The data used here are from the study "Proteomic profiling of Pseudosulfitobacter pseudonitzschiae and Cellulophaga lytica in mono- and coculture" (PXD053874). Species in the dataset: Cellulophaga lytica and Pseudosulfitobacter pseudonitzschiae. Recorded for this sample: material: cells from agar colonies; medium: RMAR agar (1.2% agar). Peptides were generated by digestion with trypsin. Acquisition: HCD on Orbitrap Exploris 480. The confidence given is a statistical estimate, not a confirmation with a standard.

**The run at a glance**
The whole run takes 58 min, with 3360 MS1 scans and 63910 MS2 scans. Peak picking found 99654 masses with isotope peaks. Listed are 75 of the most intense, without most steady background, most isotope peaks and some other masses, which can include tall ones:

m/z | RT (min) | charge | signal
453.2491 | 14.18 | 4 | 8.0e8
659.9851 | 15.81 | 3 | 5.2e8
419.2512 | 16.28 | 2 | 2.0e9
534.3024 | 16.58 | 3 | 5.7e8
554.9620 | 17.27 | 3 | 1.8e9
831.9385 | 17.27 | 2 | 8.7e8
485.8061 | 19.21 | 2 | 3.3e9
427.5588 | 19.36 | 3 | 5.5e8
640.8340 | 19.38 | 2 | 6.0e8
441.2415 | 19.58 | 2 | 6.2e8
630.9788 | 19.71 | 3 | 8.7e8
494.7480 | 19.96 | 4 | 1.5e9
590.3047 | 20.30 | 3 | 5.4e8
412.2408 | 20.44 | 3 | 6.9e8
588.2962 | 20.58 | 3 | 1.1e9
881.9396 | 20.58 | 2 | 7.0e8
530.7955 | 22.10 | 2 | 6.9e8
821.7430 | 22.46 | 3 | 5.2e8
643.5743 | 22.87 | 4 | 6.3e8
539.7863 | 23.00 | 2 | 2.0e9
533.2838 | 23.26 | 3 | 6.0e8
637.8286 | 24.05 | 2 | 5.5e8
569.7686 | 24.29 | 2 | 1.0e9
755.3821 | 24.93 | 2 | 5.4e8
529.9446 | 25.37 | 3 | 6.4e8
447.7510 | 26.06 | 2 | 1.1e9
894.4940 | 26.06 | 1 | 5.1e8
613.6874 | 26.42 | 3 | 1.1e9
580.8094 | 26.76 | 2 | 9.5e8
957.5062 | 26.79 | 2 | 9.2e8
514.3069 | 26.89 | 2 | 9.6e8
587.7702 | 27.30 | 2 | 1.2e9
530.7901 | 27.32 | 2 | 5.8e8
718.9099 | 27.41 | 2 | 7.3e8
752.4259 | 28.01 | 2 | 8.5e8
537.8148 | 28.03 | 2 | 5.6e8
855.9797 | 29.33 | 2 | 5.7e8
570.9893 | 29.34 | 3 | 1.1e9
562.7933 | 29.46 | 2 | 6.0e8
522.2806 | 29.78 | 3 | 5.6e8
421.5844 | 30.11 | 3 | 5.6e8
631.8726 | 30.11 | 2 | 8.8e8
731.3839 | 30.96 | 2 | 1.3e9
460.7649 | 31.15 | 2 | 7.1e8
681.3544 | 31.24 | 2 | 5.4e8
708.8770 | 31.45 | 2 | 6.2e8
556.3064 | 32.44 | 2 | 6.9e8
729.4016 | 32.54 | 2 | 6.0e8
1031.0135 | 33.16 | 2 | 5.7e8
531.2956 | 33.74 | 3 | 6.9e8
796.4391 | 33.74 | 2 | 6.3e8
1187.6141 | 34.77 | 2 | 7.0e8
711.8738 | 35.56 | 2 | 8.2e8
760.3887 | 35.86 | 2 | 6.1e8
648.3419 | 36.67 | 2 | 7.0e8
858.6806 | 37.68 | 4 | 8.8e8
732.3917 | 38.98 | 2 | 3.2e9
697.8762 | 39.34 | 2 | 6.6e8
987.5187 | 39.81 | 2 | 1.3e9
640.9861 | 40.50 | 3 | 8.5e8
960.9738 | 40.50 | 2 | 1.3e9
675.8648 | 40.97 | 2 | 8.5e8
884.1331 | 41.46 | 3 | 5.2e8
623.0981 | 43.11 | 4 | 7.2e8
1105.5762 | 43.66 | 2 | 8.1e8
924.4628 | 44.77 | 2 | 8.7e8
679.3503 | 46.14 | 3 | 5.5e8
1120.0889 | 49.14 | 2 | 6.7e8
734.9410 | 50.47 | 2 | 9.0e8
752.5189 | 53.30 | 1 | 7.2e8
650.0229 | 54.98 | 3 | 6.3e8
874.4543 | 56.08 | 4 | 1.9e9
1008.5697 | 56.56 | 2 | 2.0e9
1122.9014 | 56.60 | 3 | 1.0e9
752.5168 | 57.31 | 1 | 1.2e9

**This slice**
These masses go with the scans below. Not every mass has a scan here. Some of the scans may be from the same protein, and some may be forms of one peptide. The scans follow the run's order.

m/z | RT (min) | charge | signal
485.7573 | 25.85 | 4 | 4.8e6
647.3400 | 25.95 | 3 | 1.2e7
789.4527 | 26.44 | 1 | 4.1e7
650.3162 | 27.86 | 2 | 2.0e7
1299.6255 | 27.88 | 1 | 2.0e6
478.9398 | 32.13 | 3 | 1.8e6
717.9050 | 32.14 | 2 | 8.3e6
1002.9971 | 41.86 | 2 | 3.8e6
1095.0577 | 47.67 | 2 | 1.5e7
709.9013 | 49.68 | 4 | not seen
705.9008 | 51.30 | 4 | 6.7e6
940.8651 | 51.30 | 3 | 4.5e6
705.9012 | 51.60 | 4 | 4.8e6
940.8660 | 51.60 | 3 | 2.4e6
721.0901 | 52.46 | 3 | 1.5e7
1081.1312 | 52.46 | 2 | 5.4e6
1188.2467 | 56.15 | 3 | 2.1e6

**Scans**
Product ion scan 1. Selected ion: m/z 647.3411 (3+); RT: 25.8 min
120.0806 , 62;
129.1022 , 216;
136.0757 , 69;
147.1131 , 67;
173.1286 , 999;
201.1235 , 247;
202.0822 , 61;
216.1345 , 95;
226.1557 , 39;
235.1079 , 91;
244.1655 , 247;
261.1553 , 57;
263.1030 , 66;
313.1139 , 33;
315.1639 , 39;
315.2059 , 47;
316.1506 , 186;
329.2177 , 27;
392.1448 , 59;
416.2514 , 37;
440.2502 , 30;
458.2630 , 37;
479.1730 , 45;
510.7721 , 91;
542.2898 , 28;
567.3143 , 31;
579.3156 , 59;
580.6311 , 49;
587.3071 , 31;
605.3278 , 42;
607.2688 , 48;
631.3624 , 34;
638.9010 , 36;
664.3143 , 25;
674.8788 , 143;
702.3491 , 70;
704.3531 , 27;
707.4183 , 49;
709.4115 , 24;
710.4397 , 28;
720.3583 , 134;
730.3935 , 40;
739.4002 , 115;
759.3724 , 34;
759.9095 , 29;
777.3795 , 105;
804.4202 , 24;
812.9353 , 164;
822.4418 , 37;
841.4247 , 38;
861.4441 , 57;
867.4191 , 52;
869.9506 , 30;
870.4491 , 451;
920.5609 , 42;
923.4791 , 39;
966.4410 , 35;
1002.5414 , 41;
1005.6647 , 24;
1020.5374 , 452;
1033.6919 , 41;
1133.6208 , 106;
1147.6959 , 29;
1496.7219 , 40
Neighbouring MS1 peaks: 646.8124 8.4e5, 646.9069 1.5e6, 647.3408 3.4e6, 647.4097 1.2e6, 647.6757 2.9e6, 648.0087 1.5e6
First choice: SLDFESKLPTDKYTAPK, confident
Ion assignments:
120.0806 , 62 imm(F);
129.1022 , 216 y1-H2O;
136.0757 , 69 imm(Y);
147.1131 , 67 y1;
173.1286 , 999 a2;
201.1235 , 247 b2;
202.0822 , 61 none;
216.1345 , 95 internal-SK;
226.1557 , 39 y2-H2O;
235.1079 , 91 internal-DF-CO;
244.1655 , 247 y2;
261.1553 , 57 none;
263.1030 , 66 internal-DF;
313.1139 , 33 none;
315.1639 , 39 none;
315.2059 , 47 y3;
316.1506 , 186 b3;
329.2177 , 27 internal-SKL;
392.1448 , 59 internal-DFE;
416.2514 , 37 y4;
440.2502 , 30 none;
458.2630 , 37 internal-ESKL;
479.1730 , 45 none;
510.7721 , 91 y9++;
542.2898 , 28 y14+++;
567.3143 , 31 y10++;
579.3156 , 59 y5;
580.6311 , 49 y15+++;
587.3071 , 31 none;
605.3278 , 42 none;
607.2688 , 48 none;
631.3624 , 34 y11++;
638.9010 , 36 none;
664.3143 , 25 none;
674.8788 , 143 y12++;
702.3491 , 70 none;
704.3531 , 27 none;
707.4183 , 49 none;
709.4115 , 24 none;
710.4397 , 28 none;
720.3583 , 134 none;
730.3935 , 40 y13-H2O++;
739.4002 , 115 y13++;
759.3724 , 34 none;
759.9095 , 29 none;
777.3795 , 105 none;
804.4202 , 24 y7-H2O;
812.9353 , 164 y14++;
822.4418 , 37 y7;
841.4247 , 38 none;
861.4441 , 57 y15-H2O++;
867.4191 , 52 none;
869.9506 , 30 none;
870.4491 , 451 y15++;
920.5609 , 42 none;
923.4791 , 39 y8;
966.4410 , 35 none;
1002.5414 , 41 none;
1005.6647 , 24 none;
1020.5374 , 452 y9;
1033.6919 , 41 none;
1133.6208 , 106 y10;
1147.6959 , 29 none;
1496.7219 , 40 none

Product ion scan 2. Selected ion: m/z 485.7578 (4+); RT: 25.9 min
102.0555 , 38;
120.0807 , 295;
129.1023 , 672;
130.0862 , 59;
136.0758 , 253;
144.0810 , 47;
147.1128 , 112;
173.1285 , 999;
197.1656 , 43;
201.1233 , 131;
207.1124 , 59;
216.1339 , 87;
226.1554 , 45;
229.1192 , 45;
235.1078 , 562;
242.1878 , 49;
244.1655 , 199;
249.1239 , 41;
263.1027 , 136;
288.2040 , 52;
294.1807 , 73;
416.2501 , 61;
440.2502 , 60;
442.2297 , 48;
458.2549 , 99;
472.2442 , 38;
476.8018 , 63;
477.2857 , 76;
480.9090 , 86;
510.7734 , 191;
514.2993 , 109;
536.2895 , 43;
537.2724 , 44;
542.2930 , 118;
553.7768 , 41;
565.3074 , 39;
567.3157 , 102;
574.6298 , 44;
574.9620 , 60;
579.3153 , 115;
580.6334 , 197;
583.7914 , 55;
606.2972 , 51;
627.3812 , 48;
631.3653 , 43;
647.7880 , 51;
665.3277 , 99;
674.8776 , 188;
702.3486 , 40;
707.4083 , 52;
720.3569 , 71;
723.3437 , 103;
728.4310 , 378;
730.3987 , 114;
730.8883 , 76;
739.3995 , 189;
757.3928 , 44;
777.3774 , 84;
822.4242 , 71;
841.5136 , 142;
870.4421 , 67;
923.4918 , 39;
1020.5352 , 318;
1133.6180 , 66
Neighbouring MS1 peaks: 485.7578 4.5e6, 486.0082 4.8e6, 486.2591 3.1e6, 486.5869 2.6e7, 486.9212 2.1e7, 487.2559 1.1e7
The same neutral mass as scan 1, in a different charge state and at about the same time. Shared peaks include scan 1's y10, y10++, y11++, y12++, y13++, y14+++, y15++ and y15+++.
First choice: SLDFESKLPTDKYTAPK, confident
Ion assignments:
102.0555 , 38 imm(E);
120.0807 , 295 imm(F);
129.1023 , 672 y1-H2O;
130.0862 , 59 y1-NH3;
136.0758 , 253 imm(Y);
144.0810 , 47 none;
147.1128 , 112 y1;
173.1285 , 999 a2;
197.1656 , 43 none;
201.1233 , 131 b2;
207.1124 , 59 none;
216.1339 , 87 internal-SK;
226.1554 , 45 y2-H2O;
229.1192 , 45 internal-LD;
235.1078 , 562 internal-DF-CO;
242.1878 , 49 internal-KL;
244.1655 , 199 y2;
249.1239 , 41 none;
263.1027 , 136 internal-DF;
288.2040 , 52 none;
294.1807 , 73 none;
416.2501 , 61 y4;
440.2502 , 60 none;
442.2297 , 48 internal-PTDK;
458.2549 , 99 none;
472.2442 , 38 none;
476.8018 , 63 none;
477.2857 , 76 none;
480.9090 , 86 none;
510.7734 , 191 y9++;
514.2993 , 109 none;
536.2895 , 43 none;
537.2724 , 44 none;
542.2930 , 118 y14+++;
553.7768 , 41 none;
565.3074 , 39 none;
567.3157 , 102 y10++;
574.6298 , 44 none;
574.9620 , 60 none;
579.3153 , 115 y5;
580.6334 , 197 y15+++;
583.7914 , 55 none;
606.2972 , 51 none;
627.3812 , 48 none;
631.3653 , 43 y11++;
647.7880 , 51 none;
665.3277 , 99 none;
674.8776 , 188 y12++;
702.3486 , 40 none;
707.4083 , 52 y6;
720.3569 , 71 none;
723.3437 , 103 none;
728.4310 , 378 none;
730.3987 , 114 y13-H2O++;
730.8883 , 76 y13-NH3++;
739.3995 , 189 y13++;
757.3928 , 44 none;
777.3774 , 84 none;
822.4242 , 71 none;
841.5136 , 142 none;
870.4421 , 67 y15++;
923.4918 , 39 y8;
1020.5352 , 318 y9;
1133.6180 , 66 y10

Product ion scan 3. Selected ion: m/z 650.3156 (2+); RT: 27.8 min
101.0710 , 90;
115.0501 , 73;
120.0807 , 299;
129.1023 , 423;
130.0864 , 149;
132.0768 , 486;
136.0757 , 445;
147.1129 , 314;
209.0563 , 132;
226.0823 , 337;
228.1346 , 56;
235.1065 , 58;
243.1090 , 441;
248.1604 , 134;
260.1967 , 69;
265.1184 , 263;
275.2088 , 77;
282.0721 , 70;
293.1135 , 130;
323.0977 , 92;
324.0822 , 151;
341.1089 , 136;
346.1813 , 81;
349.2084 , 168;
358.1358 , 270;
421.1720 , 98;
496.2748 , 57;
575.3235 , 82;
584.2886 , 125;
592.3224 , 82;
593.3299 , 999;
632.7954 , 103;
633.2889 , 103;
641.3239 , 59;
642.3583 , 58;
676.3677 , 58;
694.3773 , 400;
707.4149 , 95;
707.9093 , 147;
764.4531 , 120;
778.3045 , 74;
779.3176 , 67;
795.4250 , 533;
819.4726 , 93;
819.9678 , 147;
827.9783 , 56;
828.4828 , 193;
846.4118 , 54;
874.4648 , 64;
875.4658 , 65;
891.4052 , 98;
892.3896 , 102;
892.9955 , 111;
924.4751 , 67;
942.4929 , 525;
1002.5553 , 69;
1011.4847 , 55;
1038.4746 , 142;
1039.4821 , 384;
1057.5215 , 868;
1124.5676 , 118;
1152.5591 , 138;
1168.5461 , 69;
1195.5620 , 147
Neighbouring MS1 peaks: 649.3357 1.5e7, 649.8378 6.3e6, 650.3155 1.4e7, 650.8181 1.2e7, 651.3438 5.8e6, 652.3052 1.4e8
First choice: NQDFTTPFTTK, confident
Ion assignments:
101.0710 , 90 imm(Q);
115.0501 , 73 none;
120.0807 , 299 imm(F);
129.1023 , 423 y1-H2O;
130.0864 , 149 y1-NH3;
132.0768 , 486 none;
136.0757 , 445 none;
147.1129 , 314 y1;
209.0563 , 132 none;
226.0823 , 337 b2-NH3;
228.1346 , 56 none;
235.1065 , 58 none;
243.1090 , 441 b2;
248.1604 , 134 y2;
260.1967 , 69 none;
265.1184 , 263 none;
275.2088 , 77 none;
282.0721 , 70 none;
293.1135 , 130 none;
323.0977 , 92 none;
324.0822 , 151 none;
341.1089 , 136 b3-NH3;
346.1813 , 81 none;
349.2084 , 168 y3;
358.1358 , 270 b3;
421.1720 , 98 none;
496.2748 , 57 y4;
575.3235 , 82 y5-H2O;
584.2886 , 125 y10-H2O++;
592.3224 , 82 none;
593.3299 , 999 y5;
632.7954 , 103 none;
633.2889 , 103 none;
641.3239 , 59 none;
642.3583 , 58 none;
676.3677 , 58 y6-H2O;
694.3773 , 400 y6;
707.4149 , 95 none;
707.9093 , 147 none;
764.4531 , 120 none;
778.3045 , 74 none;
779.3176 , 67 none;
795.4250 , 533 y7;
819.4726 , 93 none;
819.9678 , 147 none;
827.9783 , 56 none;
828.4828 , 193 none;
846.4118 , 54 none;
874.4648 , 64 none;
875.4658 , 65 none;
891.4052 , 98 none;
892.3896 , 102 none;
892.9955 , 111 none;
924.4751 , 67 y8-H2O;
942.4929 , 525 y8;
1002.5553 , 69 none;
1011.4847 , 55 none;
1038.4746 , 142 none;
1039.4821 , 384 none;
1057.5215 , 868 y9;
1124.5676 , 118 none;
1152.5591 , 138 none;
1168.5461 , 69 y10-NH3;
1195.5620 , 147 none

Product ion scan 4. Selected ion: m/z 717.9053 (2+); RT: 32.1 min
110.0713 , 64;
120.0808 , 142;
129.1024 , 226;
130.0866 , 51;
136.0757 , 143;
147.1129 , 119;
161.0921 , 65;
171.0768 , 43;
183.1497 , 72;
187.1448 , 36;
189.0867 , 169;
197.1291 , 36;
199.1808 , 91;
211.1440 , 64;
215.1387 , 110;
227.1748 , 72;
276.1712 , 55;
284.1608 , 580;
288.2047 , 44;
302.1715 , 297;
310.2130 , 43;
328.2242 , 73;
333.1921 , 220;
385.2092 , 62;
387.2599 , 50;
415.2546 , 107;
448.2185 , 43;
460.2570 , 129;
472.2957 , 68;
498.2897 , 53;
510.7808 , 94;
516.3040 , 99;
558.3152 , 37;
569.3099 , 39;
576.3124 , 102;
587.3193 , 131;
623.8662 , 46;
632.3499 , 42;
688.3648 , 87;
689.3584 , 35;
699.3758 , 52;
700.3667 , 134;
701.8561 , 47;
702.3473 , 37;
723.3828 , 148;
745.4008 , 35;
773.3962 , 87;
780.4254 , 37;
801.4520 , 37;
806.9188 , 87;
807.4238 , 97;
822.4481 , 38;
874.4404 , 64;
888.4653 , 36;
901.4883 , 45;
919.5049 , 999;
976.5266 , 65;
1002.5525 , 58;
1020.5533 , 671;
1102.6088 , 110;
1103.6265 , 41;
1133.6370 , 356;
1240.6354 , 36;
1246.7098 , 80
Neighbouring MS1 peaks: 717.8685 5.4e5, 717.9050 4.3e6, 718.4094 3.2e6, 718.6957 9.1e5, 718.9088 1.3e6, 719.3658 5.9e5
First choice: STIITPVFKDWK, confident
Ion assignments:
110.0713 , 64 none;
120.0808 , 142 imm(F);
129.1024 , 226 y1-H2O;
130.0866 , 51 y1-NH3;
136.0757 , 143 none;
147.1129 , 119 y1;
161.0921 , 65 a2;
171.0768 , 43 b2-H2O;
183.1497 , 72 none;
187.1448 , 36 internal-TI-CO;
189.0867 , 169 b2;
197.1291 , 36 internal-PV;
199.1808 , 91 internal-II-CO;
211.1440 , 64 none;
215.1387 , 110 internal-TI;
227.1748 , 72 internal-II;
276.1712 , 55 internal-FK;
284.1608 , 580 b3-H2O;
288.2047 , 44 none;
302.1715 , 297 b3;
310.2130 , 43 internal-TII-H2O;
328.2242 , 73 internal-TII;
333.1921 , 220 y2;
385.2092 , 62 none;
387.2599 , 50 a4;
415.2546 , 107 b4;
448.2185 , 43 y3;
460.2570 , 129 y7++;
472.2957 , 68 internal-PVFK;
498.2897 , 53 b5-H2O;
510.7808 , 94 y8++;
516.3040 , 99 b5;
558.3152 , 37 y9-H2O++;
569.3099 , 39 none;
576.3124 , 102 y4;
587.3193 , 131 internal-PVFKD;
623.8662 , 46 y10++;
632.3499 , 42 none;
688.3648 , 87 none;
689.3584 , 35 none;
699.3758 , 52 none;
700.3667 , 134 none;
701.8561 , 47 none;
702.3473 , 37 none;
723.3828 , 148 y5;
745.4008 , 35 none;
773.3962 , 87 internal-PVFKDW;
780.4254 , 37 none;
801.4520 , 37 none;
806.9188 , 87 none;
807.4238 , 97 none;
822.4481 , 38 y6;
874.4404 , 64 none;
888.4653 , 36 none;
901.4883 , 45 y7-H2O;
919.5049 , 999 y7;
976.5266 , 65 none;
1002.5525 , 58 y8-H2O;
1020.5533 , 671 y8;
1102.6088 , 110 b10;
1103.6265 , 41 none;
1133.6370 , 356 y9;
1240.6354 , 36 none;
1246.7098 , 80 y10

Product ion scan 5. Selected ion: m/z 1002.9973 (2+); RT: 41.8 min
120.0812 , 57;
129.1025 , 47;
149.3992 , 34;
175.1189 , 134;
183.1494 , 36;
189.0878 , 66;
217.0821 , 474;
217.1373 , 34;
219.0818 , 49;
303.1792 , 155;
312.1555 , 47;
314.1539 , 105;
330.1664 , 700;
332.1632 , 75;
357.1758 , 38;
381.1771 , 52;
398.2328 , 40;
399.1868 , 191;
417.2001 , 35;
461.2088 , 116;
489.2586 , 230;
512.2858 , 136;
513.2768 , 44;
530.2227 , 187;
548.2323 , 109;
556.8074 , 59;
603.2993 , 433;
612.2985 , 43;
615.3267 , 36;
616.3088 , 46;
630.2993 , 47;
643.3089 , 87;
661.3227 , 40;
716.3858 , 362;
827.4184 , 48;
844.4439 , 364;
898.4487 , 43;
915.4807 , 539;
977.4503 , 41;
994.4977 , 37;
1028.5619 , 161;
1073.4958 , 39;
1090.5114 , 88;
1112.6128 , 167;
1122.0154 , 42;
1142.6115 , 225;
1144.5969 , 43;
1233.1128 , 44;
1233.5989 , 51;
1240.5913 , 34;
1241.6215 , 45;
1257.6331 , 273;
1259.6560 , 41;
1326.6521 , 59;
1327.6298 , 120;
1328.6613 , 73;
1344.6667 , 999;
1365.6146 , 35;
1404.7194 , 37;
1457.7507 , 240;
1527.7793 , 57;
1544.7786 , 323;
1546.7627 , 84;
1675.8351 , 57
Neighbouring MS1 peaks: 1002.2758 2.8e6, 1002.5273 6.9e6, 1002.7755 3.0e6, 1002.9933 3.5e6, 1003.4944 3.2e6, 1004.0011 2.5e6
First choice: SELMSISDNLAQLNWQR, confident
Ion assignments:
120.0812 , 57 none;
129.1025 , 47 none;
149.3992 , 34 none;
175.1189 , 134 y1;
183.1494 , 36 none;
189.0878 , 66 a2;
217.0821 , 474 b2;
217.1373 , 34 none;
219.0818 , 49 internal-MS;
303.1792 , 155 y2;
312.1555 , 47 b3-H2O;
314.1539 , 105 internal-LMS-H2O;
330.1664 , 700 b3;
332.1632 , 75 internal-LMS;
357.1758 , 38 none;
381.1771 , 52 none;
398.2328 , 40 none;
399.1868 , 191 none;
417.2001 , 35 none;
461.2088 , 116 b4;
489.2586 , 230 y3;
512.2858 , 136 none;
513.2768 , 44 none;
530.2227 , 187 b5-H2O;
548.2323 , 109 none;
556.8074 , 59 none;
603.2993 , 433 y4;
612.2985 , 43 none;
615.3267 , 36 none;
616.3088 , 46 none;
630.2993 , 47 none;
643.3089 , 87 b6-H2O;
661.3227 , 40 b6;
716.3858 , 362 y5;
827.4184 , 48 y6-NH3;
844.4439 , 364 y6;
898.4487 , 43 y7-NH3;
915.4807 , 539 y7;
977.4503 , 41 none;
994.4977 , 37 none;
1028.5619 , 161 y8;
1073.4958 , 39 none;
1090.5114 , 88 b10;
1112.6128 , 167 none;
1122.0154 , 42 none;
1142.6115 , 225 y9;
1144.5969 , 43 none;
1233.1128 , 44 none;
1233.5989 , 51 none;
1240.5913 , 34 none;
1241.6215 , 45 none;
1257.6331 , 273 y10;
1259.6560 , 41 none;
1326.6521 , 59 y11-H2O;
1327.6298 , 120 y11-NH3;
1328.6613 , 73 none;
1344.6667 , 999 y11;
1365.6146 , 35 none;
1404.7194 , 37 none;
1457.7507 , 240 y12;
1527.7793 , 57 none;
1544.7786 , 323 y13;
1546.7627 , 84 none;
1675.8351 , 57 y14

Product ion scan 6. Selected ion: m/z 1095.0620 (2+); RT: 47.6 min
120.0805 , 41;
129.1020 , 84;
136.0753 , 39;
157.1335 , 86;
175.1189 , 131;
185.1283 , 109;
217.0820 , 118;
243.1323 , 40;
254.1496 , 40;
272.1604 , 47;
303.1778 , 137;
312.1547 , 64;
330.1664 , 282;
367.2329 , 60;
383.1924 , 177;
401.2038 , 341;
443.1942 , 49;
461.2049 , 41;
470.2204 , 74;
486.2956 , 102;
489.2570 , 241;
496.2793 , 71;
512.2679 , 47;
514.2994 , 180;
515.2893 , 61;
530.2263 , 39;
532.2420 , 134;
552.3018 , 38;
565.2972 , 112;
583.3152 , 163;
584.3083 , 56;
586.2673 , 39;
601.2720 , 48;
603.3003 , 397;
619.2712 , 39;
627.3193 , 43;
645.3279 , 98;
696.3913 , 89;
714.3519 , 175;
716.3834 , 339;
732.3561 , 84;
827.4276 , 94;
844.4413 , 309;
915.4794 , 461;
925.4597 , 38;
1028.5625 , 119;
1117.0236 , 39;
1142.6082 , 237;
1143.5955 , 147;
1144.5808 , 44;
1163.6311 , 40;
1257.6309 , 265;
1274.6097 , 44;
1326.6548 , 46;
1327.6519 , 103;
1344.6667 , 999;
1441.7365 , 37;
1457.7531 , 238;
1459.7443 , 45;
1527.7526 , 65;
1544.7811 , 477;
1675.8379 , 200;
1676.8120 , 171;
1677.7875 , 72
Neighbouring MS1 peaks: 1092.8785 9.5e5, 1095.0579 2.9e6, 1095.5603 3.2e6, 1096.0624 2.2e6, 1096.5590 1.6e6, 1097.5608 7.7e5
Against scan 5, this peptide measures about 184.13 Da heavier. Recurring here: scan 5's y6, y7, y8, y9, y10, y11, y12 and y13. Shifted by that mass: scan 5's b2 to 401.2038 (b4 here), b4 to 645.3279 (b6 here).
First choice: AISELMSISDNLAQLNWQR, confident
Ion assignments:
120.0805 , 41 none;
129.1020 , 84 none;
136.0753 , 39 none;
157.1335 , 86 a2;
175.1189 , 131 y1;
185.1283 , 109 b2;
217.0820 , 118 internal-SE;
243.1323 , 40 internal-EL;
254.1496 , 40 b3-H2O;
272.1604 , 47 b3;
303.1778 , 137 y2;
312.1547 , 64 internal-ISE-H2O;
330.1664 , 282 internal-ISE;
367.2329 , 60 none;
383.1924 , 177 b4-H2O;
401.2038 , 341 b4;
443.1942 , 49 none;
461.2049 , 41 internal-SELM;
470.2204 , 74 none;
486.2956 , 102 none;
489.2570 , 241 y3;
496.2793 , 71 b5-H2O;
512.2679 , 47 none;
514.2994 , 180 none;
515.2893 , 61 none;
530.2263 , 39 none;
532.2420 , 134 none;
552.3018 , 38 none;
565.2972 , 112 none;
583.3152 , 163 none;
584.3083 , 56 none;
586.2673 , 39 y4-NH3;
601.2720 , 48 none;
603.3003 , 397 y4;
619.2712 , 39 none;
627.3193 , 43 b6-H2O;
645.3279 , 98 b6;
696.3913 , 89 none;
714.3519 , 175 b7-H2O;
716.3834 , 339 y5;
732.3561 , 84 b7;
827.4276 , 94 b8-H2O;
844.4413 , 309 y6;
915.4794 , 461 y7;
925.4597 , 38 none;
1028.5625 , 119 y8;
1117.0236 , 39 none;
1142.6082 , 237 y9;
1143.5955 , 147 none;
1144.5808 , 44 none;
1163.6311 , 40 none;
1257.6309 , 265 y10;
1274.6097 , 44 none;
1326.6548 , 46 y11-H2O;
1327.6519 , 103 b13-H2O;
1344.6667 , 999 y11;
1441.7365 , 37 none;
1457.7531 , 238 y12;
1459.7443 , 45 none;
1527.7526 , 65 y13-NH3;
1544.7811 , 477 y13;
1675.8379 , 200 none;
1676.8120 , 171 none;
1677.7875 , 72 none

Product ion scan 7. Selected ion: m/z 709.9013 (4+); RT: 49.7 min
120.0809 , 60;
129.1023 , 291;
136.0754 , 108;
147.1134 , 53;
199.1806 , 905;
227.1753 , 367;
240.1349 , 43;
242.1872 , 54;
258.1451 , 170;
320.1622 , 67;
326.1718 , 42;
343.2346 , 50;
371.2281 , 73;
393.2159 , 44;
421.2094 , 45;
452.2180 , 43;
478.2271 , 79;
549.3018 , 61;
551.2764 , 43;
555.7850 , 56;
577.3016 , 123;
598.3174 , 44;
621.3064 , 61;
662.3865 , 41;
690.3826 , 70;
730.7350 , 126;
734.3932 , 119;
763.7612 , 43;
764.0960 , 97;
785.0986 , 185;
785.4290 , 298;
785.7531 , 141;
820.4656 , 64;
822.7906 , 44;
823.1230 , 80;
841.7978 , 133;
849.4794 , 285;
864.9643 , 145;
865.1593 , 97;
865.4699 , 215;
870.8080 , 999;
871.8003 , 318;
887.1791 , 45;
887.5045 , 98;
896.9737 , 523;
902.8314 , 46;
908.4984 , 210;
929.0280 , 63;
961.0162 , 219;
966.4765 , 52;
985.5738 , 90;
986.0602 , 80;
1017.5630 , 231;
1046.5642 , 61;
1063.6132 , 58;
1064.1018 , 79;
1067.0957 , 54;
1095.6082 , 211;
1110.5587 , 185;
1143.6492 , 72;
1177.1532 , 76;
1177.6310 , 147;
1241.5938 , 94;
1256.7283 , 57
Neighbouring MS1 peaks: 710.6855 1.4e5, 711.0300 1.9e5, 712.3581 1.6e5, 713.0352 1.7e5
First choice: ILSGLYGVLKPLDLIMPYRLEM(+15.99)GTK, confident
Ion assignments:
120.0809 , 60 none;
129.1023 , 291 y1-H2O;
136.0754 , 108 imm(Y);
147.1134 , 53 y1;
199.1806 , 905 a2;
227.1753 , 367 b2;
240.1349 , 43 internal-LSG-H2O;
242.1872 , 54 internal-LK;
258.1451 , 170 internal-LSG;
320.1622 , 67 internal-YGV;
326.1718 , 42 internal-PLD;
343.2346 , 50 a4;
371.2281 , 73 b4;
393.2159 , 44 none;
421.2094 , 45 internal-SGLY;
452.2180 , 43 y4;
478.2271 , 79 none;
549.3018 , 61 none;
551.2764 , 43 none;
555.7850 , 56 y9++;
577.3016 , 123 none;
598.3174 , 44 y15+++;
621.3064 , 61 y10++;
662.3865 , 41 none;
690.3826 , 70 none;
730.7350 , 126 y19+++;
734.3932 , 119 y12++;
763.7612 , 43 none;
764.0960 , 97 none;
785.0986 , 185 y20+++;
785.4290 , 298 y20+++ 13C;
785.7531 , 141 none;
820.4656 , 64 none;
822.7906 , 44 y21+++;
823.1230 , 80 y21+++ 13C;
841.7978 , 133 y22+++;
849.4794 , 285 none;
864.9643 , 145 none;
865.1593 , 97 none;
865.4699 , 215 none;
870.8080 , 999 y23+++;
871.8003 , 318 none;
887.1791 , 45 none;
887.5045 , 98 none;
896.9737 , 523 y15++;
902.8314 , 46 none;
908.4984 , 210 y24+++;
929.0280 , 63 none;
961.0162 , 219 y16++;
966.4765 , 52 none;
985.5738 , 90 none;
986.0602 , 80 none;
1017.5630 , 231 y17++;
1046.5642 , 61 y9-CH4SO;
1063.6132 , 58 b19-NH3++;
1064.1018 , 79 none;
1067.0957 , 54 y18++;
1095.6082 , 211 y19++;
1110.5587 , 185 y9;
1143.6492 , 72 none;
1177.1532 , 76 none;
1177.6310 , 147 none;
1241.5938 , 94 y10;
1256.7283 , 57 none

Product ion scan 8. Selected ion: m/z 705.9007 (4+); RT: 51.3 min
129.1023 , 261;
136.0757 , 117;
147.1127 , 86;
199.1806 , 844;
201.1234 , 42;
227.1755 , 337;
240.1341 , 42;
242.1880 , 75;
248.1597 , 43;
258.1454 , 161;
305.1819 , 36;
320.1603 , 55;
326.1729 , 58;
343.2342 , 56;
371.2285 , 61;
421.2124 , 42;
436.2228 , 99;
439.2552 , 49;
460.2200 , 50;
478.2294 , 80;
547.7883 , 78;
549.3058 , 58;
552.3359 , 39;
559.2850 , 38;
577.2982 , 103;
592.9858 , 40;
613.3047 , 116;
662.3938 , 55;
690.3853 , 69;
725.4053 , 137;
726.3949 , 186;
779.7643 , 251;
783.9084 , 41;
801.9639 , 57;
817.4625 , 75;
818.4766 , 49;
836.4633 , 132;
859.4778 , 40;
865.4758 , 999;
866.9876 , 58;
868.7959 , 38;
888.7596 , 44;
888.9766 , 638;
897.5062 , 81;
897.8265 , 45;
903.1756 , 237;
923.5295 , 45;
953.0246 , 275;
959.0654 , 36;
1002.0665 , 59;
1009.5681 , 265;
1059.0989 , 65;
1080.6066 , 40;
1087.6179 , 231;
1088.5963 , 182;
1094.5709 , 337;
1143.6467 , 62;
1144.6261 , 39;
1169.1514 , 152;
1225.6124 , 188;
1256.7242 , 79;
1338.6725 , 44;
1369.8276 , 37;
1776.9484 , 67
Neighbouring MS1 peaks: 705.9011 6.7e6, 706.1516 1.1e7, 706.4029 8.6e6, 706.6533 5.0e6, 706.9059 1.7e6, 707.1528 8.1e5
Against scan 7, this peptide measures about 16.00 Da lighter. Recurring here: that scan's b2, b4 and y1. Shifted by that mass, divided by the ion's charge: that scan's y4 to 436.2228, y9 to 1094.5709, y9++ to 547.7883, y10 to 1225.6124, y10++ to 613.3047.
First choice: ILSGLYGVLKPLDLIMPYRLEMGTK, confident
Ion assignments:
129.1023 , 261 y1-H2O;
136.0757 , 117 imm(Y);
147.1127 , 86 y1;
199.1806 , 844 a2;
201.1234 , 42 internal-LS;
227.1755 , 337 b2;
240.1341 , 42 internal-LSG-H2O;
242.1880 , 75 internal-LK;
248.1597 , 43 y2;
258.1454 , 161 internal-LSG;
305.1819 , 36 y3;
320.1603 , 55 internal-YGV;
326.1729 , 58 internal-PLD;
343.2342 , 56 a4;
371.2285 , 61 b4;
421.2124 , 42 internal-SGLY;
436.2228 , 99 y4;
439.2552 , 49 internal-PLDL;
460.2200 , 50 none;
478.2294 , 80 none;
547.7883 , 78 y9++;
549.3058 , 58 none;
552.3359 , 39 none;
559.2850 , 38 none;
577.2982 , 103 none;
592.9858 , 40 y15+++;
613.3047 , 116 y10++;
662.3938 , 55 none;
690.3853 , 69 none;
725.4053 , 137 y19+++;
726.3949 , 186 y12++;
779.7643 , 251 y20+++;
783.9084 , 41 y13++;
801.9639 , 57 none;
817.4625 , 75 y21+++;
818.4766 , 49 none;
836.4633 , 132 y22+++;
859.4778 , 40 none;
865.4758 , 999 y23+++;
866.9876 , 58 none;
868.7959 , 38 none;
888.7596 , 44 none;
888.9766 , 638 y15++;
897.5062 , 81 none;
897.8265 , 45 none;
903.1756 , 237 y24+++;
923.5295 , 45 none;
953.0246 , 275 y16++;
959.0654 , 36 none;
1002.0665 , 59 none;
1009.5681 , 265 y17++;
1059.0989 , 65 y18++;
1080.6066 , 40 none;
1087.6179 , 231 y19++;
1088.5963 , 182 none;
1094.5709 , 337 y9;
1143.6467 , 62 none;
1144.6261 , 39 none;
1169.1514 , 152 y20++;
1225.6124 , 188 y10;
1256.7242 , 79 none;
1338.6725 , 44 none;
1369.8276 , 37 b13;
1776.9484 , 67 y15

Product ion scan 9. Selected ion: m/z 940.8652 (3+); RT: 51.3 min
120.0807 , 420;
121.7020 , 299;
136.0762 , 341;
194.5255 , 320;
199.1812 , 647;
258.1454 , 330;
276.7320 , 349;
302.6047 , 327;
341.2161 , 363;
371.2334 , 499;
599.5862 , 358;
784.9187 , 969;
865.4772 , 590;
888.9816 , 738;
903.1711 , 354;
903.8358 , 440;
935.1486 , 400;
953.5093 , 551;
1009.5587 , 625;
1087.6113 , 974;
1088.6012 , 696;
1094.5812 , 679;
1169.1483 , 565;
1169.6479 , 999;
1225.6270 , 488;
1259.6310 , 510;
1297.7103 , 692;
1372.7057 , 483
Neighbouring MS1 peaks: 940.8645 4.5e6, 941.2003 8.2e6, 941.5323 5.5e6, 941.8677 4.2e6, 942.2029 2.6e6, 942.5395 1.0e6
Same neutral mass as scan 8, in a different charge state and at about the same time. The peaks in common include scan 8's y9, y10, y15++, y17++, y19++, y20++, y23+++ and y24+++.
First choice: ILSGLYGVLKPLDLIMPYRLEMGTK, probable
Ion assignments:
120.0807 , 420 none;
121.7020 , 299 none;
136.0762 , 341 imm(Y);
194.5255 , 320 none;
199.1812 , 647 a2;
258.1454 , 330 internal-LSG;
276.7320 , 349 none;
302.6047 , 327 none;
341.2161 , 363 none;
371.2334 , 499 b4;
599.5862 , 358 none;
784.9187 , 969 none;
865.4772 , 590 y23+++;
888.9816 , 738 y15++;
903.1711 , 354 y24+++;
903.8358 , 440 none;
935.1486 , 400 none;
953.5093 , 551 none;
1009.5587 , 625 y17++;
1087.6113 , 974 y19++;
1088.6012 , 696 none;
1094.5812 , 679 y9;
1169.1483 , 565 y20++;
1169.6479 , 999 y20++ 13C;
1225.6270 , 488 y10;
1259.6310 , 510 none;
1297.7103 , 692 y23++;
1372.7057 , 483 none

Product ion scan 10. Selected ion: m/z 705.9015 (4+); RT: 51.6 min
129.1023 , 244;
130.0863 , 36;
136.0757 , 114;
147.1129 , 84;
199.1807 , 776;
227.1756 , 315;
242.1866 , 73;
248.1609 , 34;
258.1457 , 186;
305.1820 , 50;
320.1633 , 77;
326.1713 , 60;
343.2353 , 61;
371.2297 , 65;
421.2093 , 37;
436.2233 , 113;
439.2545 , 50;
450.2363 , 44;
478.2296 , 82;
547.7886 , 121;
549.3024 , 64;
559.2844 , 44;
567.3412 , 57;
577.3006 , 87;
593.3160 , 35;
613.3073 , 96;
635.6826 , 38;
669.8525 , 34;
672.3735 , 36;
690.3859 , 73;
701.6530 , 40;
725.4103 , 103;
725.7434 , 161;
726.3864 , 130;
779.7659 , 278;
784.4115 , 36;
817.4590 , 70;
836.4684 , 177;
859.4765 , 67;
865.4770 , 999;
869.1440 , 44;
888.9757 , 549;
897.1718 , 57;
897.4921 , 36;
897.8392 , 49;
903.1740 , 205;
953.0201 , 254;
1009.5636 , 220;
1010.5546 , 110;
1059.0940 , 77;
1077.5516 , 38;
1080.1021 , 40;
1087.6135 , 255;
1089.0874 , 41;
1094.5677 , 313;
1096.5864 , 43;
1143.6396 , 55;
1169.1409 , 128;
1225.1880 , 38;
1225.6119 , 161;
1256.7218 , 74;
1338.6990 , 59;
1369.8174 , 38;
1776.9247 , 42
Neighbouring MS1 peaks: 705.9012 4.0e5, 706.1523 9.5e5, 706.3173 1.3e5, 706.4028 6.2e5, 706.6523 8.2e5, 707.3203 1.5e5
Same neutral mass as scan 9, at another charge and at about the same time. The peaks in common include scan 9's y9, y10, y15++, y17++, y19++, y20++, y23+++ and y24+++.
First choice: ILSGLYGVLKPLDLIMPYRLEMGTK, confident
Ion assignments:
129.1023 , 244 y1-H2O;
130.0863 , 36 y1-NH3;
136.0757 , 114 imm(Y);
147.1129 , 84 y1;
199.1807 , 776 a2;
227.1756 , 315 b2;
242.1866 , 73 internal-LK;
248.1609 , 34 y2;
258.1457 , 186 internal-LSG;
305.1820 , 50 y3;
320.1633 , 77 internal-YGV;
326.1713 , 60 internal-PLD;
343.2353 , 61 a4;
371.2297 , 65 b4;
421.2093 , 37 internal-SGLY;
436.2233 , 113 y4;
439.2545 , 50 internal-PLDL;
450.2363 , 44 none;
478.2296 , 82 none;
547.7886 , 121 y9++;
549.3024 , 64 none;
559.2844 , 44 none;
567.3412 , 57 none;
577.3006 , 87 none;
593.3160 , 35 none;
613.3073 , 96 y10++;
635.6826 , 38 y16+++;
669.8525 , 34 y11++;
672.3735 , 36 none;
690.3859 , 73 none;
701.6530 , 40 precursor-NH3++++;
725.4103 , 103 y19+++;
725.7434 , 161 y19+++ 13C;
726.3864 , 130 y12++;
779.7659 , 278 y20+++;
784.4115 , 36 none;
817.4590 , 70 y21+++;
836.4684 , 177 y22+++;
859.4765 , 67 none;
865.4770 , 999 y23+++;
869.1440 , 44 none;
888.9757 , 549 y15++;
897.1718 , 57 none;
897.4921 , 36 none;
897.8392 , 49 none;
903.1740 , 205 y24+++;
953.0201 , 254 y16++;
1009.5636 , 220 y17++;
1010.5546 , 110 none;
1059.0940 , 77 y18++;
1077.5516 , 38 y9-NH3;
1080.1021 , 40 none;
1087.6135 , 255 y19++;
1089.0874 , 41 none;
1094.5677 , 313 y9;
1096.5864 , 43 none;
1143.6396 , 55 none;
1169.1409 , 128 y20++;
1225.1880 , 38 none;
1225.6119 , 161 y10;
1256.7218 , 74 none;
1338.6990 , 59 y11;
1369.8174 , 38 b13;
1776.9247 , 42 y15

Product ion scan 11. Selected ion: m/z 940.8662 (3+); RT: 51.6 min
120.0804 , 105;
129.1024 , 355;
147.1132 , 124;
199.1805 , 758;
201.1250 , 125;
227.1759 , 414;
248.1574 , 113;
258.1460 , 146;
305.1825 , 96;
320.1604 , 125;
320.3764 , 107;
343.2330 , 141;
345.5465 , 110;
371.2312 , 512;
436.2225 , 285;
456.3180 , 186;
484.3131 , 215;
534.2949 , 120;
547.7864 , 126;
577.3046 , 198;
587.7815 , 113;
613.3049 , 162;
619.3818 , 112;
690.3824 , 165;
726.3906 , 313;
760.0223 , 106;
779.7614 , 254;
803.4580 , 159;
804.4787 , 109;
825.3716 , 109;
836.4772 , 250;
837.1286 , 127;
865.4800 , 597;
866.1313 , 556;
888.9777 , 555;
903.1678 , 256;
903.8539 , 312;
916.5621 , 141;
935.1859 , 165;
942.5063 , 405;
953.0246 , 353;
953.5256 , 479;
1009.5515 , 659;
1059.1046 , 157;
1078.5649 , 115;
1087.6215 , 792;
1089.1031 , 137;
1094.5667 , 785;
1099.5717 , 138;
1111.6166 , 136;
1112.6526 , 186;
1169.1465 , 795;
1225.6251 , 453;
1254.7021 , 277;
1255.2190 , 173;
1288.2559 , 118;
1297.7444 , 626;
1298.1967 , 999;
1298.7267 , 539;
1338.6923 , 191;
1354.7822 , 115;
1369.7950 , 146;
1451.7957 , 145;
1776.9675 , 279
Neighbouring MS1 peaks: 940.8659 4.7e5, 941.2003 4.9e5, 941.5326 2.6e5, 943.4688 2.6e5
Same neutral mass as scan 10, in a different charge state and at about the same time. Shared peaks include that scan's y15++, y16++, y17++, y18++, y19++, y20++, y23+++ and y24+++.
First choice: ILSGLYGVLKPLDLIMPYRLEMGTK, confident
Ion assignments:
120.0804 , 105 none;
129.1024 , 355 y1-H2O;
147.1132 , 124 y1;
199.1805 , 758 a2;
201.1250 , 125 internal-LS;
227.1759 , 414 b2;
248.1574 , 113 y2;
258.1460 , 146 internal-LSG;
305.1825 , 96 y3;
320.1604 , 125 internal-YGV;
320.3764 , 107 none;
343.2330 , 141 a4;
345.5465 , 110 none;
371.2312 , 512 b4;
436.2225 , 285 y4;
456.3180 , 186 a5;
484.3131 , 215 b5;
534.2949 , 120 none;
547.7864 , 126 y9++;
577.3046 , 198 none;
587.7815 , 113 none;
613.3049 , 162 y10++;
619.3818 , 112 b12-NH3++;
690.3824 , 165 none;
726.3906 , 313 y12++;
760.0223 , 106 none;
779.7614 , 254 none;
803.4580 , 159 b8;
804.4787 , 109 none;
825.3716 , 109 none;
836.4772 , 250 none;
837.1286 , 127 none;
865.4800 , 597 y23+++;
866.1313 , 556 none;
888.9777 , 555 y15++;
903.1678 , 256 y24+++;
903.8539 , 312 none;
916.5621 , 141 b9;
935.1859 , 165 precursor-NH3+++;
942.5063 , 405 none;
953.0246 , 353 y16++;
953.5256 , 479 y16++ 13C;
1009.5515 , 659 y17++;
1059.1046 , 157 y18++;
1078.5649 , 115 none;
1087.6215 , 792 y19++;
1089.1031 , 137 none;
1094.5667 , 785 y9;
1099.5717 , 138 none;
1111.6166 , 136 none;
1112.6526 , 186 none;
1169.1465 , 795 y20++;
1225.6251 , 453 y10;
1254.7021 , 277 none;
1255.2190 , 173 none;
1288.2559 , 118 none;
1297.7444 , 626 none;
1298.1967 , 999 none;
1298.7267 , 539 none;
1338.6923 , 191 y11;
1354.7822 , 115 none;
1369.7950 , 146 b13;
1451.7957 , 145 y12;
1776.9675 , 279 y15

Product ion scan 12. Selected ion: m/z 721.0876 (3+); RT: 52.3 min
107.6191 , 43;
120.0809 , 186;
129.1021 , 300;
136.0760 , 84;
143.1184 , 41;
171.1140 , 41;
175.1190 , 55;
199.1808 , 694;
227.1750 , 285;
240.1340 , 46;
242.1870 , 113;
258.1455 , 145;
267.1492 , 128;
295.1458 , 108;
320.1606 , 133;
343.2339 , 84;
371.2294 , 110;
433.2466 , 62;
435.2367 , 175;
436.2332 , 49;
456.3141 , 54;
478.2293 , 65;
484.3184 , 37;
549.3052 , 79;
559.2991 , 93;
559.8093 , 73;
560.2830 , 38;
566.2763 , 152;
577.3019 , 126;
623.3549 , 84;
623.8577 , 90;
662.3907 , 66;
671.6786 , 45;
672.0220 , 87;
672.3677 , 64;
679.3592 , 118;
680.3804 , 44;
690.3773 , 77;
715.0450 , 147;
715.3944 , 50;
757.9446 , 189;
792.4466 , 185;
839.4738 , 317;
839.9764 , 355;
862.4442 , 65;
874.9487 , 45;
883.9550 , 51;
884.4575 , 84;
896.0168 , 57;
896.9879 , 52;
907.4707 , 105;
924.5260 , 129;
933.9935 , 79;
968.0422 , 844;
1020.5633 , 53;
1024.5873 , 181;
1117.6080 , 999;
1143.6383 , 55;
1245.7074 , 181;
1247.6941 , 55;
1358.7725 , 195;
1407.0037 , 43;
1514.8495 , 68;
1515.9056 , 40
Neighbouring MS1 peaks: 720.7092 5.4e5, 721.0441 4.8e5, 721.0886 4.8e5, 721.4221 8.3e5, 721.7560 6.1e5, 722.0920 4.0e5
Against scan 8, the neutral mass is about 659.33 Da lighter. Recurring here: scan 8's b2 and b4. Moved by the same mass, divided by the ion's charge: scan 8's y9 to 435.2367 (y3 here), y10 to 566.2763 (y4 here), y15 to 1117.6080 (y9 here), y16++ to 623.3549 (y10++ here), y19++ to 757.9446 (y13++ here).
First choice: ILSGLYGVLKPLDLIMPYR, confident
Ion assignments:
107.6191 , 43 none;
120.0809 , 186 none;
129.1021 , 300 none;
136.0760 , 84 imm(Y);
143.1184 , 41 internal-GL-CO;
171.1140 , 41 internal-GL;
175.1190 , 55 y1;
199.1808 , 694 a2;
227.1750 , 285 b2;
240.1340 , 46 internal-LSG-H2O;
242.1870 , 113 internal-LK;
258.1455 , 145 internal-LSG;
267.1492 , 128 none;
295.1458 , 108 none;
320.1606 , 133 internal-YGV;
343.2339 , 84 a4;
371.2294 , 110 b4;
433.2466 , 62 internal-LYGV;
435.2367 , 175 y3;
436.2332 , 49 none;
456.3141 , 54 none;
478.2293 , 65 none;
484.3184 , 37 b5;
549.3052 , 79 none;
559.2991 , 93 none;
559.8093 , 73 none;
560.2830 , 38 none;
566.2763 , 152 y4;
577.3019 , 126 none;
623.3549 , 84 y10++;
623.8577 , 90 y10++ 13C;
662.3907 , 66 none;
671.6786 , 45 none;
672.0220 , 87 none;
672.3677 , 64 none;
679.3592 , 118 y5;
680.3804 , 44 none;
690.3773 , 77 none;
715.0450 , 147 none;
715.3944 , 50 none;
757.9446 , 189 y13++;
792.4466 , 185 y6;
839.4738 , 317 y14++;
839.9764 , 355 y14++ 13C;
862.4442 , 65 none;
874.9487 , 45 none;
883.9550 , 51 none;
884.4575 , 84 none;
896.0168 , 57 y15++;
896.9879 , 52 none;
907.4707 , 105 y7;
924.5260 , 129 y16++;
933.9935 , 79 none;
968.0422 , 844 y17++;
1020.5633 , 53 y8;
1024.5873 , 181 y18++;
1117.6080 , 999 y9;
1143.6383 , 55 none;
1245.7074 , 181 y10;
1247.6941 , 55 none;
1358.7725 , 195 none;
1407.0037 , 43 none;
1514.8495 , 68 none;
1515.9056 , 40 none

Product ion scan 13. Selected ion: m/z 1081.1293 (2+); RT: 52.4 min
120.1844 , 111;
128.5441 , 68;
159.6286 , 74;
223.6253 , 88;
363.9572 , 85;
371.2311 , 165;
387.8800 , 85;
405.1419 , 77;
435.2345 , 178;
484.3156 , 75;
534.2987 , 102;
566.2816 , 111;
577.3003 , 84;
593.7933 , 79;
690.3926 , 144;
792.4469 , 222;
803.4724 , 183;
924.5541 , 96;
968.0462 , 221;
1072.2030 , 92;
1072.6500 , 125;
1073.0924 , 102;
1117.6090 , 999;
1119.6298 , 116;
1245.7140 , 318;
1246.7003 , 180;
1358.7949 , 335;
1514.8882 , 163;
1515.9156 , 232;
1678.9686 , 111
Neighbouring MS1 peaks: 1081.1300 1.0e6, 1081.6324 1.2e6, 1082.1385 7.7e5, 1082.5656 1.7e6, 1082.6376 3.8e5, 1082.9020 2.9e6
The same neutral mass as scan 12, at another charge and at about the same time. The peaks in common include that scan's b4, b5, y3, y4, y6, y9, y10 and y17++.
First choice: ILSGLYGVLKPLDLIMPYR, confident
Ion assignments:
120.1844 , 111 none;
128.5441 , 68 none;
159.6286 , 74 none;
223.6253 , 88 none;
363.9572 , 85 none;
371.2311 , 165 b4;
387.8800 , 85 none;
405.1419 , 77 none;
435.2345 , 178 y3;
484.3156 , 75 b5;
534.2987 , 102 none;
566.2816 , 111 y4;
577.3003 , 84 none;
593.7933 , 79 none;
690.3926 , 144 none;
792.4469 , 222 y6;
803.4724 , 183 b8;
924.5541 , 96 none;
968.0462 , 221 y17++;
1072.2030 , 92 none;
1072.6500 , 125 none;
1073.0924 , 102 none;
1117.6090 , 999 y9;
1119.6298 , 116 none;
1245.7140 , 318 y10;
1246.7003 , 180 none;
1358.7949 , 335 y11;
1514.8882 , 163 y13;
1515.9156 , 232 none;
1678.9686 , 111 none

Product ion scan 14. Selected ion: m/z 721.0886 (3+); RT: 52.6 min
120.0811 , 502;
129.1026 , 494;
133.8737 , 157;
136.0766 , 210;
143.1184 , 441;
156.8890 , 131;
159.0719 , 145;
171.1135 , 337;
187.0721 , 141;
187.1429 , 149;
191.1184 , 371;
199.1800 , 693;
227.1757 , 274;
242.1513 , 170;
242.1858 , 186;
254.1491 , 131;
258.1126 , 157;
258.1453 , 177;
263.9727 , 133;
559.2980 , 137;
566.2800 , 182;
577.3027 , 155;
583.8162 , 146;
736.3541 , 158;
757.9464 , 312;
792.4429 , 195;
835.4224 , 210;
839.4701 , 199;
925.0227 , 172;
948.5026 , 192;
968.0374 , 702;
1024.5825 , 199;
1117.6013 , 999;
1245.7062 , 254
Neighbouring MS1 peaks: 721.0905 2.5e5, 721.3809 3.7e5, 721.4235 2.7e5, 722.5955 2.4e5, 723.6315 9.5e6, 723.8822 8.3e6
The same neutral mass as scan 13, at another charge and at about the same time. Recurring here: scan 13's y4, y6, y9, y10 and y17++.
First choice: ILSGLYGVLKPLDLIMPYR, probable
Ion assignments:
120.0811 , 502 none;
129.1026 , 494 none;
133.8737 , 157 none;
136.0766 , 210 imm(Y);
143.1184 , 441 internal-GL-CO;
156.8890 , 131 none;
159.0719 , 145 none;
171.1135 , 337 internal-GL;
187.0721 , 141 none;
187.1429 , 149 none;
191.1184 , 371 none;
199.1800 , 693 a2;
227.1757 , 274 b2;
242.1513 , 170 none;
242.1858 , 186 internal-LK;
254.1491 , 131 none;
258.1126 , 157 none;
258.1453 , 177 internal-LSG;
263.9727 , 133 none;
559.2980 , 137 y9++;
566.2800 , 182 y4;
577.3027 , 155 none;
583.8162 , 146 none;
736.3541 , 158 none;
757.9464 , 312 y13++;
792.4429 , 195 y6;
835.4224 , 210 none;
839.4701 , 199 y14++;
925.0227 , 172 none;
948.5026 , 192 none;
968.0374 , 702 y17++;
1024.5825 , 199 y18++;
1117.6013 , 999 y9;
1245.7062 , 254 y10

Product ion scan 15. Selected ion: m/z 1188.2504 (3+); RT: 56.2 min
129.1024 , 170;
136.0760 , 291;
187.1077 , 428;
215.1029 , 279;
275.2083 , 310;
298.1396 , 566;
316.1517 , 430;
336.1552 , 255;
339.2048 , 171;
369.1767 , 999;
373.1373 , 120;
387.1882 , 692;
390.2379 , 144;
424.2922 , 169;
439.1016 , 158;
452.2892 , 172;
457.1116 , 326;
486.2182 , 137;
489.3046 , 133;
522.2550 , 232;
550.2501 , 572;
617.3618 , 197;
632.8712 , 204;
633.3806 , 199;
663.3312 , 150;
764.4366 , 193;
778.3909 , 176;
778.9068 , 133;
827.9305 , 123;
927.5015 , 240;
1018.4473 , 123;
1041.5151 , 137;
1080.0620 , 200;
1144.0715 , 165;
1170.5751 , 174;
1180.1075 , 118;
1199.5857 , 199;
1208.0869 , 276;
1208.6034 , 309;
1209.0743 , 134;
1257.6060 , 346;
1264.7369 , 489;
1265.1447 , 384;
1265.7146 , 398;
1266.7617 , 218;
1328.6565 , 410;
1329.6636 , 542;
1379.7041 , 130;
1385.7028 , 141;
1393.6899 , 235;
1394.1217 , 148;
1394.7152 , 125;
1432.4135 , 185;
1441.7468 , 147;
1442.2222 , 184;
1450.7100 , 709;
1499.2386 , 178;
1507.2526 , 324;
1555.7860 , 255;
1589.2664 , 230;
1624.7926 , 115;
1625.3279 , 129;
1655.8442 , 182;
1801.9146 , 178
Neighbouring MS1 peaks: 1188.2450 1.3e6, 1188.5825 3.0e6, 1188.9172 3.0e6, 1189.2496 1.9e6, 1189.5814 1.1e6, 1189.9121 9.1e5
First choice: DVTAYLNEELQENEIFVNLASNEYFGAVDKK, confident
Ion assignments:
129.1024 , 170 y1-H2O;
136.0760 , 291 imm(Y);
187.1077 , 428 a2;
215.1029 , 279 b2;
275.2083 , 310 y2;
298.1396 , 566 b3-H2O;
316.1517 , 430 b3;
336.1552 , 255 internal-TAY;
339.2048 , 171 none;
369.1767 , 999 b4-H2O;
373.1373 , 120 internal-NEE;
387.1882 , 692 b4;
390.2379 , 144 y3;
424.2922 , 169 none;
439.1016 , 158 none;
452.2892 , 172 none;
457.1116 , 326 none;
486.2182 , 137 internal-LNEE;
489.3046 , 133 y4;
522.2550 , 232 a5;
550.2501 , 572 b5;
617.3618 , 197 y6;
632.8712 , 204 none;
633.3806 , 199 none;
663.3312 , 150 b6;
764.4366 , 193 y7;
778.3909 , 176 y14++;
778.9068 , 133 none;
827.9305 , 123 y15++;
927.5015 , 240 y8;
1018.4473 , 123 b9-NH3;
1041.5151 , 137 none;
1080.0620 , 200 none;
1144.0715 , 165 y20++;
1170.5751 , 174 y10;
1180.1075 , 118 none;
1199.5857 , 199 y21-NH3++;
1208.0869 , 276 y21++;
1208.6034 , 309 none;
1209.0743 , 134 none;
1257.6060 , 346 y11;
1264.7369 , 489 none;
1265.1447 , 384 none;
1265.7146 , 398 none;
1266.7617 , 218 none;
1328.6565 , 410 y12;
1329.6636 , 542 y12 13C;
1379.7041 , 130 none;
1385.7028 , 141 none;
1393.6899 , 235 y24++;
1394.1217 , 148 none;
1394.7152 , 125 none;
1432.4135 , 185 none;
1441.7468 , 147 y13;
1442.2222 , 184 none;
1450.7100 , 709 y25++;
1499.2386 , 178 none;
1507.2526 , 324 y26++;
1555.7860 , 255 y14;
1589.2664 , 230 none;
1624.7926 , 115 none;
1625.3279 , 129 none;
1655.8442 , 182 none;
1801.9146 , 178 y16

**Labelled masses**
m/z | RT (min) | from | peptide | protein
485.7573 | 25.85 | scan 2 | SLDFESKLPTDKYTAPK | UPF0246 protein Celly_0562 (F0RAK4)
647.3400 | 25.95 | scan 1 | SLDFESKLPTDKYTAPK | UPF0246 protein Celly_0562 (F0RAK4)
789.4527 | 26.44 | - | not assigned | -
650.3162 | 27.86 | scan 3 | NQDFTTPFTTK | UPF0246 protein Celly_0562 (F0RAK4)
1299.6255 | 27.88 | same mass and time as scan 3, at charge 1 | NQDFTTPFTTK | UPF0246 protein Celly_0562 (F0RAK4)
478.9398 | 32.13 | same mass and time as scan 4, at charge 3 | STIITPVFKDWK | UPF0246 protein Celly_0562 (F0RAK4)
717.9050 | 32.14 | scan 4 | STIITPVFKDWK | UPF0246 protein Celly_0562 (F0RAK4)
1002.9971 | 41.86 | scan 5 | SELMSISDNLAQLNWQR | UPF0246 protein Celly_0562 (F0RAK4)
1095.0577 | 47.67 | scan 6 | AISELMSISDNLAQLNWQR | UPF0246 protein Celly_0562 (F0RAK4)
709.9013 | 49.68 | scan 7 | ILSGLYGVLKPLDLIMPYRLEM(+15.99)GTK | UPF0246 protein Celly_0562 (F0RAK4)
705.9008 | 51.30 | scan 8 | ILSGLYGVLKPLDLIMPYRLEMGTK | UPF0246 protein Celly_0562 (F0RAK4)
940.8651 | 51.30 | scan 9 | ILSGLYGVLKPLDLIMPYRLEMGTK | UPF0246 protein Celly_0562 (F0RAK4)
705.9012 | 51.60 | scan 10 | ILSGLYGVLKPLDLIMPYRLEMGTK | UPF0246 protein Celly_0562 (F0RAK4)
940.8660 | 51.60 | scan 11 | ILSGLYGVLKPLDLIMPYRLEMGTK | UPF0246 protein Celly_0562 (F0RAK4)
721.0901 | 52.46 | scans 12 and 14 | ILSGLYGVLKPLDLIMPYR | UPF0246 protein Celly_0562 (F0RAK4)
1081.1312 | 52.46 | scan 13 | ILSGLYGVLKPLDLIMPYR | UPF0246 protein Celly_0562 (F0RAK4)
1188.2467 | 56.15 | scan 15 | DVTAYLNEELQENEIFVNLASNEYFGAVDKK | UPF0246 protein Celly_0562 (F0RAK4)

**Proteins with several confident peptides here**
- Scans 1, 2, 3, 4, 5, 6, 7, 8, 9, 10, 11, 12, 13, 14 and 15: 8 peptides of UPF0246 protein Celly_0562 (Celly_0562, F0RAK4). These scans cover residues 10-26, 45-74, 110-134, 150-180 and 184-195 of its 253 residues.